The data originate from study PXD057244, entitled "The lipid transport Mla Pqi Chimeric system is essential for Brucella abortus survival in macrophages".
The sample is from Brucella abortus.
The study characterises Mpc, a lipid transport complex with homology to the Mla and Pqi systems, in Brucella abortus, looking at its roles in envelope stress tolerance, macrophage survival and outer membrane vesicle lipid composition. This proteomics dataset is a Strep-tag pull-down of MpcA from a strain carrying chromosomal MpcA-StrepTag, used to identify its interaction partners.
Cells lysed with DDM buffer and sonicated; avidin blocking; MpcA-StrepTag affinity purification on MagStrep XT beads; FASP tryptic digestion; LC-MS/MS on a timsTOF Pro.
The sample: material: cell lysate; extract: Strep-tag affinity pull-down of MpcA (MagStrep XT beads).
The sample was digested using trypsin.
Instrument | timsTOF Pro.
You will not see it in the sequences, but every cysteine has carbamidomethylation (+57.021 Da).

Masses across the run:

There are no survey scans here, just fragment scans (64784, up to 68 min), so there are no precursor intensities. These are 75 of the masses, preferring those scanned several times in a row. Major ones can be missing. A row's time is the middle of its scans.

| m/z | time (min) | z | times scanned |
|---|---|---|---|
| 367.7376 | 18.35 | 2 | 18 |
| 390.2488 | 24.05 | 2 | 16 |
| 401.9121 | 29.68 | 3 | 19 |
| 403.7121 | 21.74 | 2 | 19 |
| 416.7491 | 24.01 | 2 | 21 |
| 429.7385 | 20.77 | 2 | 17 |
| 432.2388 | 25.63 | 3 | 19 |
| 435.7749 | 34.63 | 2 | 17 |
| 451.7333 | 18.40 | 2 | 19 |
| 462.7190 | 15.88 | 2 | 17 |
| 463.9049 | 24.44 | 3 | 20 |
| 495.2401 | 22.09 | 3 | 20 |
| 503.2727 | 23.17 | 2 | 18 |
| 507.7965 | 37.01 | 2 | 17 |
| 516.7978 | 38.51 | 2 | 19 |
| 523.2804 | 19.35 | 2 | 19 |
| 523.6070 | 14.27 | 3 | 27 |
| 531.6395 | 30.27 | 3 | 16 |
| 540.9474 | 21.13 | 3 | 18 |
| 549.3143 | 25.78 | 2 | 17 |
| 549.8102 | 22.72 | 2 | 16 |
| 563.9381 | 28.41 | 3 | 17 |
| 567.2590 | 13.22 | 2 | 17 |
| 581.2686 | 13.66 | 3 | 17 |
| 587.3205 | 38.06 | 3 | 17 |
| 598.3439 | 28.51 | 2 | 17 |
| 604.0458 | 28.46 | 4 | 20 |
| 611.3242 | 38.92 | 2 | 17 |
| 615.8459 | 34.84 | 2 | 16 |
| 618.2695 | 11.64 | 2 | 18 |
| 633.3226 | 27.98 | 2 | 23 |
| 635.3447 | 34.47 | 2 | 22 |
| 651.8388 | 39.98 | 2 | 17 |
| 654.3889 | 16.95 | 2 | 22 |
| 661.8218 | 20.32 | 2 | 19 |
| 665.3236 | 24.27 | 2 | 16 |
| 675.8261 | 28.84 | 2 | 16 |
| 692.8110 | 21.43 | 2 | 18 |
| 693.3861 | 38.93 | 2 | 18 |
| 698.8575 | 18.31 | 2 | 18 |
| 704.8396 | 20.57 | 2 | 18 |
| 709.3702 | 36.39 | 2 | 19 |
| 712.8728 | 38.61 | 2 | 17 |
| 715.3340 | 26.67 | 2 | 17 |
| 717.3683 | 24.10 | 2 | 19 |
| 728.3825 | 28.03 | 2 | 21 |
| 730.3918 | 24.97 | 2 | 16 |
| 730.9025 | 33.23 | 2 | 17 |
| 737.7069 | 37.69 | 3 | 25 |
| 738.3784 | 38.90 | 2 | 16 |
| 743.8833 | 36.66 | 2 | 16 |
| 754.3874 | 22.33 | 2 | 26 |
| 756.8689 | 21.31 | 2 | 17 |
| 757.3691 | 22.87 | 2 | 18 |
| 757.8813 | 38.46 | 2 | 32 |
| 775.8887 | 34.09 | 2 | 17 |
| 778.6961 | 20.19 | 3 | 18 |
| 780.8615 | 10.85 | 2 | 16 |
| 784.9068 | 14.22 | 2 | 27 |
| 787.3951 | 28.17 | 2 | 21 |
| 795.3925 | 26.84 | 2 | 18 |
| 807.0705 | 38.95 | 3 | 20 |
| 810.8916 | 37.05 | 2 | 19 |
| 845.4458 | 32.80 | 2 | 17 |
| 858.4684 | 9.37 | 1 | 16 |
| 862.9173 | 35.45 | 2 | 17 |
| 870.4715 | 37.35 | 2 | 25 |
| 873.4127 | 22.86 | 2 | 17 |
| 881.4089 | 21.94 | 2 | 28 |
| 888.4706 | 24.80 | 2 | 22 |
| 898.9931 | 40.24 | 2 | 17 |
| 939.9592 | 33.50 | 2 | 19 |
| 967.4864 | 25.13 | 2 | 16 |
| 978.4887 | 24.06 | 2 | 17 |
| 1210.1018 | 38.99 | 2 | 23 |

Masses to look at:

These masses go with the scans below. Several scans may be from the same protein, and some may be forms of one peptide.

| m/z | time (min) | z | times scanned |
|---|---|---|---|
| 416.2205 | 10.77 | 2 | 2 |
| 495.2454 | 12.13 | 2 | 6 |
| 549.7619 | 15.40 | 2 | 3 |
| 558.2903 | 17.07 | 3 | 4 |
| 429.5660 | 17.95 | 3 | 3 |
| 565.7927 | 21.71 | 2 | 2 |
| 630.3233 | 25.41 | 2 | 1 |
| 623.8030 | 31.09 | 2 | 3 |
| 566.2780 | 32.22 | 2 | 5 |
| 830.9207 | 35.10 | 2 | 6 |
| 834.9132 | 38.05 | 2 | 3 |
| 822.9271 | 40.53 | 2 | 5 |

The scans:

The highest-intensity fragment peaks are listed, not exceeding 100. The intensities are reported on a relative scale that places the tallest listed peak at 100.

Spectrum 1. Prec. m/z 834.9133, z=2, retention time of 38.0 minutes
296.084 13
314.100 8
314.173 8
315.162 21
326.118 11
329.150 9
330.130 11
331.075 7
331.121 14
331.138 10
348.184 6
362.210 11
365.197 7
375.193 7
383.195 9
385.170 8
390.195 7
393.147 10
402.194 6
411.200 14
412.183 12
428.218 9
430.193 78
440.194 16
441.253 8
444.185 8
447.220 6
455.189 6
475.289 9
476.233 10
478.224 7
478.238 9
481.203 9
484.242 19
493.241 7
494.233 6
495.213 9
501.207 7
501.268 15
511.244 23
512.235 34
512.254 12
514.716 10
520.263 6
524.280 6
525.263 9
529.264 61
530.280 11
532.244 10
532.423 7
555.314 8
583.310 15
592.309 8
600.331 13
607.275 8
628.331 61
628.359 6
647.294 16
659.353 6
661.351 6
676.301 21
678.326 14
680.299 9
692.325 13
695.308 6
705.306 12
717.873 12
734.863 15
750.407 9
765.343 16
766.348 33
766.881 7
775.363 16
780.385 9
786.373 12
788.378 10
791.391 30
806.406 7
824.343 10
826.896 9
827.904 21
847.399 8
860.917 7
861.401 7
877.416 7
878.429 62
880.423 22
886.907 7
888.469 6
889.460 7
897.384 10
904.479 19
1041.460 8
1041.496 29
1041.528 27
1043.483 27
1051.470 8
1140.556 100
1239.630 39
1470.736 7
Top candidate: VTNDVVYLSAMEEAK (0.99)
Fragment assignments: int(DVV) at 314.173; b3 at 315.162; int(EEA) at 330.130; int(VVY) at 362.210; b4-H2O at 412.183; int(NDVV) at 428.218; b4 at 430.193; int(VVYL) at 475.289; y4 at 476.233; a5 at 501.268; b5-H2O at 511.244; b5-NH3 at 512.235; y9-H2O^2 at 512.254; b5 at 529.264; a6 at 600.331; y5 at 607.275; b6 at 628.331; y6 at 678.326; y13^2 at 734.863; y7 at 765.343; b7 at 791.391; y8-NH3 at 861.401; y8 at 878.429; b8 at 904.479; y9 at 1041.496; y10 at 1140.556; y11 at 1239.630

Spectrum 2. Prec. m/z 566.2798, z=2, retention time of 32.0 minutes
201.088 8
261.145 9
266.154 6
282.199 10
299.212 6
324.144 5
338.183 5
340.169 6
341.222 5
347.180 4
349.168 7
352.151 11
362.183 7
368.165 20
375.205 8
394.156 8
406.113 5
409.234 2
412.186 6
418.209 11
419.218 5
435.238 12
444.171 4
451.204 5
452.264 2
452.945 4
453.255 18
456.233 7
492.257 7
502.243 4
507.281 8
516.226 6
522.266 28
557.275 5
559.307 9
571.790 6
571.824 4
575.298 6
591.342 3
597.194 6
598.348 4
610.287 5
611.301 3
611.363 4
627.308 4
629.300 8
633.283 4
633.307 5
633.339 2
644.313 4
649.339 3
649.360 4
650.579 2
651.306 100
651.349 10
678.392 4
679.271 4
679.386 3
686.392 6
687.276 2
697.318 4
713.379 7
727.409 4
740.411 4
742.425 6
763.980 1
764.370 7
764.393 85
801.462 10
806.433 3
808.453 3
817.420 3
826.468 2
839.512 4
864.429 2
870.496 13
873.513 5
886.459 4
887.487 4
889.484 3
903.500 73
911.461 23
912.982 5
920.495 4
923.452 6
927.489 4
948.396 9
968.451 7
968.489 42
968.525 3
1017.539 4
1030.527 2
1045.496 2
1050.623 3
Top candidate: YGFIESPYR (0.99)
Fragment assignments: y2 at 338.183; a3 at 340.169; b3 at 368.165; y3-NH3 at 418.209; y3 at 435.238; y7^2 at 456.233; y4 at 522.266; precursor-H2O^2 at 557.275; b5 at 610.287; y5-H2O at 633.307; y5 at 651.306; b6 at 697.318; y6 at 764.393; y7 at 911.461; y8 at 968.489

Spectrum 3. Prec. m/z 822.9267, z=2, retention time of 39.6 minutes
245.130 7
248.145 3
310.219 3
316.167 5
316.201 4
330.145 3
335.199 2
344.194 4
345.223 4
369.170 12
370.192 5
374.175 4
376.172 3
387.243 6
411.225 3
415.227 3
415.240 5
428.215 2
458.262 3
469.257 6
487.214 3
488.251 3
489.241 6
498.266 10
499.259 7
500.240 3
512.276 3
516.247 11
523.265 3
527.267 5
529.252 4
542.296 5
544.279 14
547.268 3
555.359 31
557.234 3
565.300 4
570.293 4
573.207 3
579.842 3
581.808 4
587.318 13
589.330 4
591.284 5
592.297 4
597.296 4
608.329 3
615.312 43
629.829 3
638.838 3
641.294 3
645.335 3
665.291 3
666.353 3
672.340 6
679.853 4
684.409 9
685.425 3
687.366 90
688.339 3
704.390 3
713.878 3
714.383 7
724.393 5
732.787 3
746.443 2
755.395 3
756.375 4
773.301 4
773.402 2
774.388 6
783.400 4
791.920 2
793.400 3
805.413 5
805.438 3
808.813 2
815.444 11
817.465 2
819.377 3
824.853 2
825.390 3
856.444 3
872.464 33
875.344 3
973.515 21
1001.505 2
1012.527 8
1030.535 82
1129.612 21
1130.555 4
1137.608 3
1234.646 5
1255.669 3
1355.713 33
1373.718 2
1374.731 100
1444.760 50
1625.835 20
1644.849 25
Top candidate: AEAPFVGTGMEPIVAR (0.99)
Fragment assignments: int(PF) at 245.130; int(APF) at 316.167; int(PFV) at 344.194; y3 at 345.223; b4 at 369.170; a5 at 488.251; b5 at 516.247; y5 at 555.359; y11^2 at 565.300; a6 at 587.318; b6-H2O at 597.296; b6 at 615.312; y12-H2O^2 at 629.829; y12^2 at 638.838; b7 at 672.340; y6 at 684.409; y13^2 at 687.366; y14-H2O^2 at 713.878; y7 at 815.444; y8 at 872.464; y9 at 973.515; y10-H2O at 1012.527; y10 at 1030.535; y11 at 1129.612; y13-H2O at 1355.713; y13 at 1373.718; y14 at 1444.760; precursor at 1644.849

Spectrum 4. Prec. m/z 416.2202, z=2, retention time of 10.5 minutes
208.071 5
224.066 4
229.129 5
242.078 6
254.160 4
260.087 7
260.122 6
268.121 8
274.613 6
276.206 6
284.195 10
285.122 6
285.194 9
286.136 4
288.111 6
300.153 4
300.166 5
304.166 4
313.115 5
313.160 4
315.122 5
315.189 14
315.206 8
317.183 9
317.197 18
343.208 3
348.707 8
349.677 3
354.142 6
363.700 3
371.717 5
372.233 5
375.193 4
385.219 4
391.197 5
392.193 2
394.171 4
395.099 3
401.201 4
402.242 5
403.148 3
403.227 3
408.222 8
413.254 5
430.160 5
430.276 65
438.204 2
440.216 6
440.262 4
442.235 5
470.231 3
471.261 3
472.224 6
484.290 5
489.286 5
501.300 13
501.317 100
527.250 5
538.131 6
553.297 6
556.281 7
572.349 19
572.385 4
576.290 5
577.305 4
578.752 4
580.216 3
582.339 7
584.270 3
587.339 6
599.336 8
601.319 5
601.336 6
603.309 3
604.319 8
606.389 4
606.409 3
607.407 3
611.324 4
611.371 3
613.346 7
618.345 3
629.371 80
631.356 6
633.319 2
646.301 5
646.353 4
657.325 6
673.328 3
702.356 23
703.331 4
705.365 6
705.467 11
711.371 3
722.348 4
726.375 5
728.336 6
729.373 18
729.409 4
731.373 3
Top candidate: DSGAAIAAR (0.99)
Fragment assignments: y2-NH3 at 229.129; b3-H2O at 242.078; b3 at 260.087; y3-NH3 at 300.166; b4-H2O at 313.115; y7^2 at 315.189; y3 at 317.197; y4-NH3 at 413.254; y4 at 430.276; y5-NH3 at 484.290; y5 at 501.317; y6 at 572.349; y7 at 629.371; b8 at 657.325

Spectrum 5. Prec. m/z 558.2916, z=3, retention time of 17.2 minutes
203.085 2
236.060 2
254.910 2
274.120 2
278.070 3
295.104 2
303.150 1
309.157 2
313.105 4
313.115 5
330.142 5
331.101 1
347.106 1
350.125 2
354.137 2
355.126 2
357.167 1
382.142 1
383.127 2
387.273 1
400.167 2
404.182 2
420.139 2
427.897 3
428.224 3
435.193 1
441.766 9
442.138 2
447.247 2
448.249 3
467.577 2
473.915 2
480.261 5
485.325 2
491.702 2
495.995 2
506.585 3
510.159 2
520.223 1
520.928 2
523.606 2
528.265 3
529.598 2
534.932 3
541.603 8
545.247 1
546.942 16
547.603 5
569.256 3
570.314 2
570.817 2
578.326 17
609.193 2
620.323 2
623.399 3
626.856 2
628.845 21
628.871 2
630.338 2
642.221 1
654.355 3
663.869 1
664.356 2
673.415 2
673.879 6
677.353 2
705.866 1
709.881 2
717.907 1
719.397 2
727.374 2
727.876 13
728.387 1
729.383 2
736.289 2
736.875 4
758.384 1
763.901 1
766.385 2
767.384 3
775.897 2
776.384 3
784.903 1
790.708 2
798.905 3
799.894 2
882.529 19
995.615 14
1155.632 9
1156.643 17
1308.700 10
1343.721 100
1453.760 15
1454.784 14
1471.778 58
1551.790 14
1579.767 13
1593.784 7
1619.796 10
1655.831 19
Top candidate: SNQSTCINQRPLVR (0.99)
Fragment assignments: int(CI) at 274.120; b3-NH3 at 313.115; b3 at 330.142; y3 at 387.273; y7^2 at 441.766; y9^2 at 578.326; y5-NH3 at 623.399; y10^2 at 628.845; y12-NH3^2 at 727.876; y13-NH3^2 at 784.903; y7 at 882.529; y8 at 995.615; y9 at 1155.632; y11 at 1343.721; y12-H2O at 1453.760; y12 at 1471.778

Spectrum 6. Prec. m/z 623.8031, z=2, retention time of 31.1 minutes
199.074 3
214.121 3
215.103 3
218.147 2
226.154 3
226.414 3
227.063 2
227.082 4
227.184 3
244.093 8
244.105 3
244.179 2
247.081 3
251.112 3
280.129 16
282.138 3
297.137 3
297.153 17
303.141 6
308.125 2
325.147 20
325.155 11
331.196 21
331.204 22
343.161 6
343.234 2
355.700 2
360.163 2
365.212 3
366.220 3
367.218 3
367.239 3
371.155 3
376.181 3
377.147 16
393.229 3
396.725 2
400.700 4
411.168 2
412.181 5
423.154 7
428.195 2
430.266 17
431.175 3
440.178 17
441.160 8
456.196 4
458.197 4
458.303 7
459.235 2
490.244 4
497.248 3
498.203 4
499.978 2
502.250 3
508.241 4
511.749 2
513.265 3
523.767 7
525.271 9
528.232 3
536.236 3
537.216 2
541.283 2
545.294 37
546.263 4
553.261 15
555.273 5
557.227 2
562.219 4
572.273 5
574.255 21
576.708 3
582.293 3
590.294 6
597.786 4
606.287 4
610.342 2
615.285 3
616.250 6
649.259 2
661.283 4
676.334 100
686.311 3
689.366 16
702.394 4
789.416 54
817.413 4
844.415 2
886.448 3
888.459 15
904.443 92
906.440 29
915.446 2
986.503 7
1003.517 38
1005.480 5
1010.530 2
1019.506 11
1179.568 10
Top candidate: ENVDLMDVSPK (0.99)
Fragment assignments: int(VD) at 215.103; y2-H2O at 226.154; b2-NH3 at 227.063; b2 at 244.093; b3-H2O at 325.147; y3 at 331.196; b3 at 343.161; y4 at 430.266; b4-H2O at 440.178; b4-NH3 at 441.160; y5 at 545.294; b5-H2O at 553.261; precursor-NH3^2 at 615.285; y6 at 676.334; y7 at 789.416; y8-H2O at 886.448; y8 at 904.443; y9 at 1003.517

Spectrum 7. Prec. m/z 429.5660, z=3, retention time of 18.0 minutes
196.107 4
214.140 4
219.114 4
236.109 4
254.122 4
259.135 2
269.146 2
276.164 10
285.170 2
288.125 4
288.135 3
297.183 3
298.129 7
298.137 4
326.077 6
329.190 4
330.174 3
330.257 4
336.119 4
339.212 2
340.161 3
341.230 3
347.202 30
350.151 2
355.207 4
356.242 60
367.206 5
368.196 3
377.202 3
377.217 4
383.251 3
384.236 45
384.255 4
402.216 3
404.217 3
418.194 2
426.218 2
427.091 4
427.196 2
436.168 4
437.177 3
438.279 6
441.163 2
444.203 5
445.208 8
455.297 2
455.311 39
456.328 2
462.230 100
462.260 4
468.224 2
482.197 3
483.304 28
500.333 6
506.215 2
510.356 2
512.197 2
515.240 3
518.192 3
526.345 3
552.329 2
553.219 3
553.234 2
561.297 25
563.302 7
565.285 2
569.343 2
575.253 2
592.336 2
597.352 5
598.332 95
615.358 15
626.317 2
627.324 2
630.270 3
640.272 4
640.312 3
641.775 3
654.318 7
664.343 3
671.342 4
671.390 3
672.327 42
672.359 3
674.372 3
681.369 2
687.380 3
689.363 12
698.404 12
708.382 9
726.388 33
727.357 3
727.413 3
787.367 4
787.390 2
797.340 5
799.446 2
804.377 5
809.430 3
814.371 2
Top candidate: RGGIVDQVDATR (0.99)
Fragment assignments: b3-NH3 at 254.122; y2 at 276.164; y3-H2O at 329.190; y3-NH3 at 330.174; y3 at 347.202; a4 at 356.242; b4-NH3 at 367.206; b4 at 384.236; y4-NH3 at 445.208; a5 at 455.311; y4 at 462.230; b5 at 483.304; y5 at 561.297; b6 at 598.332; y6-H2O at 671.342; y6-NH3 at 672.327; y6 at 689.363; b7-H2O at 708.382; b7 at 726.388; y7-NH3 at 787.367; y7 at 804.377

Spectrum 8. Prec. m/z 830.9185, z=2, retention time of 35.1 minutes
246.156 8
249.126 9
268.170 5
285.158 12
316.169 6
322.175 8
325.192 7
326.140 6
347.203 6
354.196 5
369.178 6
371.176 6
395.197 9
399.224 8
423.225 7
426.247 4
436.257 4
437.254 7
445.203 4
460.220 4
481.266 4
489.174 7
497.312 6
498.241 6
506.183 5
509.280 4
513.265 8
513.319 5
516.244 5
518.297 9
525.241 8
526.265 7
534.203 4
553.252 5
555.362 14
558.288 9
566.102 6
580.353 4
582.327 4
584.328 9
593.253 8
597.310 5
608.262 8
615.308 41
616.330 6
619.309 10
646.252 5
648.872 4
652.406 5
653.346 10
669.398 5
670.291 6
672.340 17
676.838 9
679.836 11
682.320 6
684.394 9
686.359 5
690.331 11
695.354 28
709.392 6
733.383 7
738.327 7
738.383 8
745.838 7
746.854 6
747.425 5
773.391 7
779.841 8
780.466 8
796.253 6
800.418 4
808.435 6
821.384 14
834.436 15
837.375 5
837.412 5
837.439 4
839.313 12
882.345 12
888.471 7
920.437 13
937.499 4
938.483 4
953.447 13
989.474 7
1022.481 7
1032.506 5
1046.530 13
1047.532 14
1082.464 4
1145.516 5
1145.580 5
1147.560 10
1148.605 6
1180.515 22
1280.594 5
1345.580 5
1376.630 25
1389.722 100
Relative to scan 3, the neutral mass is about 15.98 Da heavier. Shared peaks include that scan's b4, b5, b6, b7, y5 and y6. Moved by the same mass, divided by the ion's charge: scan 3's y10 to 1046.530, y11 to 1145.580, y13 to 1389.722, y13^2 to 695.354.
Top candidate: AEAPFVGTGM(+15.99)EPIVAR (0.99)
Fragment assignments: y2 at 246.156; b4 at 369.178; b5-H2O at 498.241; b5 at 516.244; y5 at 555.362; b6-H2O at 597.310; b6 at 615.308; b7 at 672.340; y6 at 684.394; y13-H2O^2 at 686.359; y13^2 at 695.354; b8 at 773.391; y8 at 888.471; y10 at 1046.530; y10 13C at 1047.532; y11 at 1145.580; y13 at 1389.722
Likely also present: VANPVVELDGDEM(+15.99)TR, charge 2, m/z 830.89; its peaks: b3 at 285.158; b7 at 709.392; b9 at 937.499; y10 at 1180.515; y12 at 1376.630

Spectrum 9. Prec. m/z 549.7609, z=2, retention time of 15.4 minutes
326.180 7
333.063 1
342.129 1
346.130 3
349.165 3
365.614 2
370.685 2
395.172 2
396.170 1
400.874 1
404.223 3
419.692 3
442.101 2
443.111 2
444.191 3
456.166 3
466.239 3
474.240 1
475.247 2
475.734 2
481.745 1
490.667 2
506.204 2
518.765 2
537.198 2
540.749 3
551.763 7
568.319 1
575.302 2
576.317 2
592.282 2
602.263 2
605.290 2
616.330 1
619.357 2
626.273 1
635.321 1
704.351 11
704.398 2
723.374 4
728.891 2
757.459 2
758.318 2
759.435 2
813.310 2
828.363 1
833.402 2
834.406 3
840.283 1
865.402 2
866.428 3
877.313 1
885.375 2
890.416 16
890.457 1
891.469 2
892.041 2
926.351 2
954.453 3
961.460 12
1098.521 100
Top candidate: HAGEVMMAPR (0.99)
Fragment assignments: y3-NH3 at 326.180; b4 at 395.172; precursor-H2O^2 at 540.749; y5 at 605.290; y6 at 704.351; y7 at 833.402; y8 at 890.416; y9 at 961.460; precursor at 1098.521

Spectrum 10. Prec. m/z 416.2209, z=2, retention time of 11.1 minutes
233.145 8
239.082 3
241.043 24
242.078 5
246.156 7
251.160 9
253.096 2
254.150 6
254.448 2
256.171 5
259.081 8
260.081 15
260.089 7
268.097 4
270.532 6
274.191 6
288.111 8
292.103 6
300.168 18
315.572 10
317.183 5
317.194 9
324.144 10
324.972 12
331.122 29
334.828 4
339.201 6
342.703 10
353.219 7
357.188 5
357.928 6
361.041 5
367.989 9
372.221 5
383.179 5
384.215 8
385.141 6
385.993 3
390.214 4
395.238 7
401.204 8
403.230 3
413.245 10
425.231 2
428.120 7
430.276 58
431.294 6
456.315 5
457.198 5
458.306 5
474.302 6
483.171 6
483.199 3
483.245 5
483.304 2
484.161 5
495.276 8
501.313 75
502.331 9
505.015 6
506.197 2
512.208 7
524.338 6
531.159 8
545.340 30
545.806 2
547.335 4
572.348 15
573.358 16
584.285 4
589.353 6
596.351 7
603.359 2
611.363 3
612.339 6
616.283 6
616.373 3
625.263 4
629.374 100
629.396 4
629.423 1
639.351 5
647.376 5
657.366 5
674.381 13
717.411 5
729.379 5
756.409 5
Same precursor as scan 4. Shared peaks include scan 4's b3, y3, y4, y5, y6 and y7.
Top candidate: DSGAAIAAR (0.99)
Fragment assignments: b3-H2O at 242.078; y2 at 246.156; y5^2 at 251.160; b3 at 260.089; y3-NH3 at 300.168; y3 at 317.194; b4 at 331.122; y4-NH3 at 413.245; y4 at 430.276; y5 at 501.313; y6 at 572.348; y7-NH3 at 612.339; y7 at 629.374

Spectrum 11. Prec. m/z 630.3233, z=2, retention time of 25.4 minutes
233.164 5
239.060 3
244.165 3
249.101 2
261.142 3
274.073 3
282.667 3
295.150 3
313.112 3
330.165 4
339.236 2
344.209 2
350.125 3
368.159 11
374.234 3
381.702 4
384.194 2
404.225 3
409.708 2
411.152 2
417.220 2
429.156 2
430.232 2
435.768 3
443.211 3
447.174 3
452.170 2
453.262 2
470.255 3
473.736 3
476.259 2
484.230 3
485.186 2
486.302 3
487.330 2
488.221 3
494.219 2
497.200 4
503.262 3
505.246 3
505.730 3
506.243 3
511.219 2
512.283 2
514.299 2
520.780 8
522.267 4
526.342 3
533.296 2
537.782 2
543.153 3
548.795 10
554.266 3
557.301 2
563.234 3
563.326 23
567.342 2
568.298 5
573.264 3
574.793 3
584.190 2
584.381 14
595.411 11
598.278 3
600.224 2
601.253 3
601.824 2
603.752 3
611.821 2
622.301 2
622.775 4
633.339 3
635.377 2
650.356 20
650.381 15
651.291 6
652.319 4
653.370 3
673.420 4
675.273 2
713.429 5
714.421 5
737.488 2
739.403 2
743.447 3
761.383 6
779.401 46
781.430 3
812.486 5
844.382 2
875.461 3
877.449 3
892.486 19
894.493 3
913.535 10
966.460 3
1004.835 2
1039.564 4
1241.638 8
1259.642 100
Compared with scan 2, this peptide measures about 128.09 Da heavier. Recurring here: scan 2's b3. Moved by the same mass: scan 2's y3 to 563.326 (y4 here), y4 to 650.356 (y5 here), y5 to 779.401 (y6 here), y6 to 892.486 (y7 here), y7 to 1039.564 (y8 here).
Top candidate: YGFIESPYRK (0.99)
Fragment assignments: int(IES) at 330.165; b3 at 368.159; int(PYR) at 417.220; y9^2 at 548.795; y4 at 563.326; y5-NH3 at 633.339; y5 at 650.356; y6-H2O at 761.383; y6 at 779.401; y7-NH3 at 875.461; y7 at 892.486; y8 at 1039.564; precursor at 1259.642

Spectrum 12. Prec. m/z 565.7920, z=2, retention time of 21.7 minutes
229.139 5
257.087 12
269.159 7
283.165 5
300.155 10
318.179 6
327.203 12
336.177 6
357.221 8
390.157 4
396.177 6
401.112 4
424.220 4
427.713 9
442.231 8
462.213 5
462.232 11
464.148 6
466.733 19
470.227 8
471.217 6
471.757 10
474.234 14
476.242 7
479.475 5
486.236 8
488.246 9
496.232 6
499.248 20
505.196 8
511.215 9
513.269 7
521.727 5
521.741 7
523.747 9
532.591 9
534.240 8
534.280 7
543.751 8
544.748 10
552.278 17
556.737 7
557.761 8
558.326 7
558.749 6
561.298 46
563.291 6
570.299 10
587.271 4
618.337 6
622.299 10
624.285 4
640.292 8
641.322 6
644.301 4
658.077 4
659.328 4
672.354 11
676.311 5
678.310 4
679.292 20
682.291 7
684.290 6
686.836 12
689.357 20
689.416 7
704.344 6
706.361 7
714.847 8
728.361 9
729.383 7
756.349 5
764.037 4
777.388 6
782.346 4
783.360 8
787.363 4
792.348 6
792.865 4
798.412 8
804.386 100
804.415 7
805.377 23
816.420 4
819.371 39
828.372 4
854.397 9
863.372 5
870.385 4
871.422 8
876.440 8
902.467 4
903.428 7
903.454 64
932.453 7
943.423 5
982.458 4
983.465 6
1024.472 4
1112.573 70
Compared with scan 7, the neutral mass is about 156.11 Da lighter. The peaks in common include that scan's y4, y5, y6 and y7. Moved by the same mass: that scan's b5 to 327.203 (b4 here), b6 to 442.231 (b5 here).
Top candidate: GGIVDQVDATR (0.99)
Fragment assignments: b4 at 327.203; y6-H2O^2 at 336.177; b5-H2O at 424.220; b5 at 442.231; y4 at 462.232; b6-H2O at 552.278; y5 at 561.298; y6 at 689.357; y7-NH3 at 787.363; y7 at 804.386; y8 at 903.454

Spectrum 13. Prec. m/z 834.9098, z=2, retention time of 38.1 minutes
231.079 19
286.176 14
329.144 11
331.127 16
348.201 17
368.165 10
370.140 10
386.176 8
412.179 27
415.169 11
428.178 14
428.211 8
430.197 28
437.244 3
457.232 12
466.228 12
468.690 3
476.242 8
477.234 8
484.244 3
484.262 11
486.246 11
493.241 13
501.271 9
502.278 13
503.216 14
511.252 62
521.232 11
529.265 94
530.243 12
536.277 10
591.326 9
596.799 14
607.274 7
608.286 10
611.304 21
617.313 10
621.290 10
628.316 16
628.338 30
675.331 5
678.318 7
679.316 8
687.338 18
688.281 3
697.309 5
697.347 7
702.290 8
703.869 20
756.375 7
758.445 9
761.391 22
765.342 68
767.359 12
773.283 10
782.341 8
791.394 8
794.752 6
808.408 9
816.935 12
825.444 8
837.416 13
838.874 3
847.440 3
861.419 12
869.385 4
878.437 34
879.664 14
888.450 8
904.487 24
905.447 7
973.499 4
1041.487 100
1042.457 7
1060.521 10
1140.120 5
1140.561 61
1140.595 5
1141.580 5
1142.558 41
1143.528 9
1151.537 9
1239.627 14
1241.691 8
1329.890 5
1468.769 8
The same precursor as scan 1 and at about the same time. Recurring here: that scan's y4, y5, y6, y7, y8, y9, y10 and y11.
Top candidate: VTNDVVYLSAMEEAK (0.99)
Fragment assignments: int(TND) at 331.127; b4-H2O at 412.179; b4 at 430.197; y4 at 476.242; int(DVVY) at 477.234; a5 at 501.271; b5-H2O at 511.252; b5 at 529.265; y5 at 607.274; b6-NH3 at 611.304; b6 at 628.338; y6 at 678.318; y7 at 765.342; b7 at 791.394; y8-NH3 at 861.419; y8 at 878.437; b8 at 904.487; b9-H2O at 973.499; y9 at 1041.487; y10 at 1140.561; y11 at 1239.627

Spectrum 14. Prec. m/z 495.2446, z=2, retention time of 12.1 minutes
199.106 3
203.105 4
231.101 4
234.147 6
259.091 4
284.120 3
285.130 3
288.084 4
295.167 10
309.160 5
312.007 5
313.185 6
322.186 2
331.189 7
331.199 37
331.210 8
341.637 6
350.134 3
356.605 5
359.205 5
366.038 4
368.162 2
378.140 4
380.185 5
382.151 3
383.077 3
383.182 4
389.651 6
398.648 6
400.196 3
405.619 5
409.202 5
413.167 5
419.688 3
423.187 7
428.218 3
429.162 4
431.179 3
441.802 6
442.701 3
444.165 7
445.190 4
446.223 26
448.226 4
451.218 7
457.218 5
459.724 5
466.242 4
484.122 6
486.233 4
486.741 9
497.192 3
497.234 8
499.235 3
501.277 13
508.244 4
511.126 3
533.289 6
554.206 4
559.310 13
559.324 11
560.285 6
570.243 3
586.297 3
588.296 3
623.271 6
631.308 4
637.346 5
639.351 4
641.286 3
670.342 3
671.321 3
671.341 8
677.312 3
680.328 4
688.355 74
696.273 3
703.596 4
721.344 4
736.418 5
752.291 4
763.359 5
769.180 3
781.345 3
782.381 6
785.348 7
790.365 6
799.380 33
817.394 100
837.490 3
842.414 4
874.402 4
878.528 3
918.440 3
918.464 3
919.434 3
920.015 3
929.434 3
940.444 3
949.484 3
Top candidate: ATEELDPSK (0.99)
Fragment assignments: y2 at 234.147; int(EE) at 259.091; b3-H2O at 284.120; y3-H2O at 313.185; y3 at 331.199; y7-H2O^2 at 400.196; y7^2 at 409.202; b4-H2O at 413.167; y4-H2O at 428.218; b4 at 431.179; y4 at 446.223; y8-NH3^2 at 451.218; y8^2 at 459.724; precursor-H2O^2 at 486.233; y5 at 559.310; b6-H2O at 641.286; y6-H2O at 670.342; y6-NH3 at 671.321; y6 at 688.355; y7-H2O at 799.380; y7 at 817.394; y8 at 918.440

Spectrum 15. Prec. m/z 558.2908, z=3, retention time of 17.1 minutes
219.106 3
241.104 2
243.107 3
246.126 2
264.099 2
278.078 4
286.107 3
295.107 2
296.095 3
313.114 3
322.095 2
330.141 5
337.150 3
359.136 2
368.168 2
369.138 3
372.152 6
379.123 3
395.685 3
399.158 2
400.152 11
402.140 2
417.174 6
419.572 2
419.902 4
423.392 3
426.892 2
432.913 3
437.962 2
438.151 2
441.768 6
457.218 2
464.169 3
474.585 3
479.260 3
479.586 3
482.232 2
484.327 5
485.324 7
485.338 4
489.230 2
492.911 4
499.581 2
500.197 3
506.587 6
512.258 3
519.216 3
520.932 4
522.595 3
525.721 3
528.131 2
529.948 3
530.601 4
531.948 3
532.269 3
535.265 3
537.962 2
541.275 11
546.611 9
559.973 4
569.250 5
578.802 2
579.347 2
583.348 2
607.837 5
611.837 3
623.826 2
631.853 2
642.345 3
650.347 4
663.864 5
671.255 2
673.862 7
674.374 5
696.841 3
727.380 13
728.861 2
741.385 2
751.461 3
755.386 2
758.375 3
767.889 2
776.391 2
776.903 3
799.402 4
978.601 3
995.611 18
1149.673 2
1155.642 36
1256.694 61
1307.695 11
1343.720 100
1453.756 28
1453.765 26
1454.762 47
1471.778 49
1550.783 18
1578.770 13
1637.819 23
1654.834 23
The same precursor as scan 5 and at about the same time. The peaks in common include scan 5's b3, y7^2, y8, y9, y11 and y12.
Top candidate: SNQSTCINQRPLVR (0.99)
Fragment assignments: int(NQ) at 243.107; b3-NH3 at 313.114; b3 at 330.141; b4-H2O at 399.158; b4 at 417.174; y7^2 at 441.768; y4 at 484.327; y12-H2O^2 at 727.380; y6-NH3 at 751.461; y8 at 995.611; y9 at 1155.642; y10 at 1256.694; y11 at 1343.720; y12-H2O at 1453.765; y12-NH3 at 1454.762; y12 at 1471.778

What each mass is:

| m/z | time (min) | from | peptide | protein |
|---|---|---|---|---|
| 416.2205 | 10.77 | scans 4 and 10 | DSGAAIAAR | rpoB |
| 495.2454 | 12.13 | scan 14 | ATEELDPSK | rpoB |
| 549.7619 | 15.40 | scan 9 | HAGEVMMAPR | rpoB |
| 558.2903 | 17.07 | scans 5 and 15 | SNQSTCINQRPLVR | rpoB |
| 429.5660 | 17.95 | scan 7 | RGGIVDQVDATR | rpoB |
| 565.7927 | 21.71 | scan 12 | GGIVDQVDATR | rpoB |
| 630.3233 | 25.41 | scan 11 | YGFIESPYRK | rpoB |
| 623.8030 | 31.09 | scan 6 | ENVDLMDVSPK | rpoB |
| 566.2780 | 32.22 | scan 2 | YGFIESPYR | rpoB |
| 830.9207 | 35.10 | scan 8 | AEAPFVGTGM(+15.99)EPIVAR | rpoB |
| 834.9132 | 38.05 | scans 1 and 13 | VTNDVVYLSAMEEAK | rpoB |
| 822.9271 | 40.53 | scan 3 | AEAPFVGTGMEPIVAR | rpoB |

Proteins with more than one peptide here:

- Scans 1, 2, 3, 4, 5, 6, 7, 8, 9, 10, 11, 12, 13, 14 and 15: 11 peptides of DNA-directed RNA polymerase subunit beta (rpoB, Q57CP8). These scans cover residues 594-603, 609-623, 648-668, 705-741, 746-754 and 768-781 of its 1377 residues.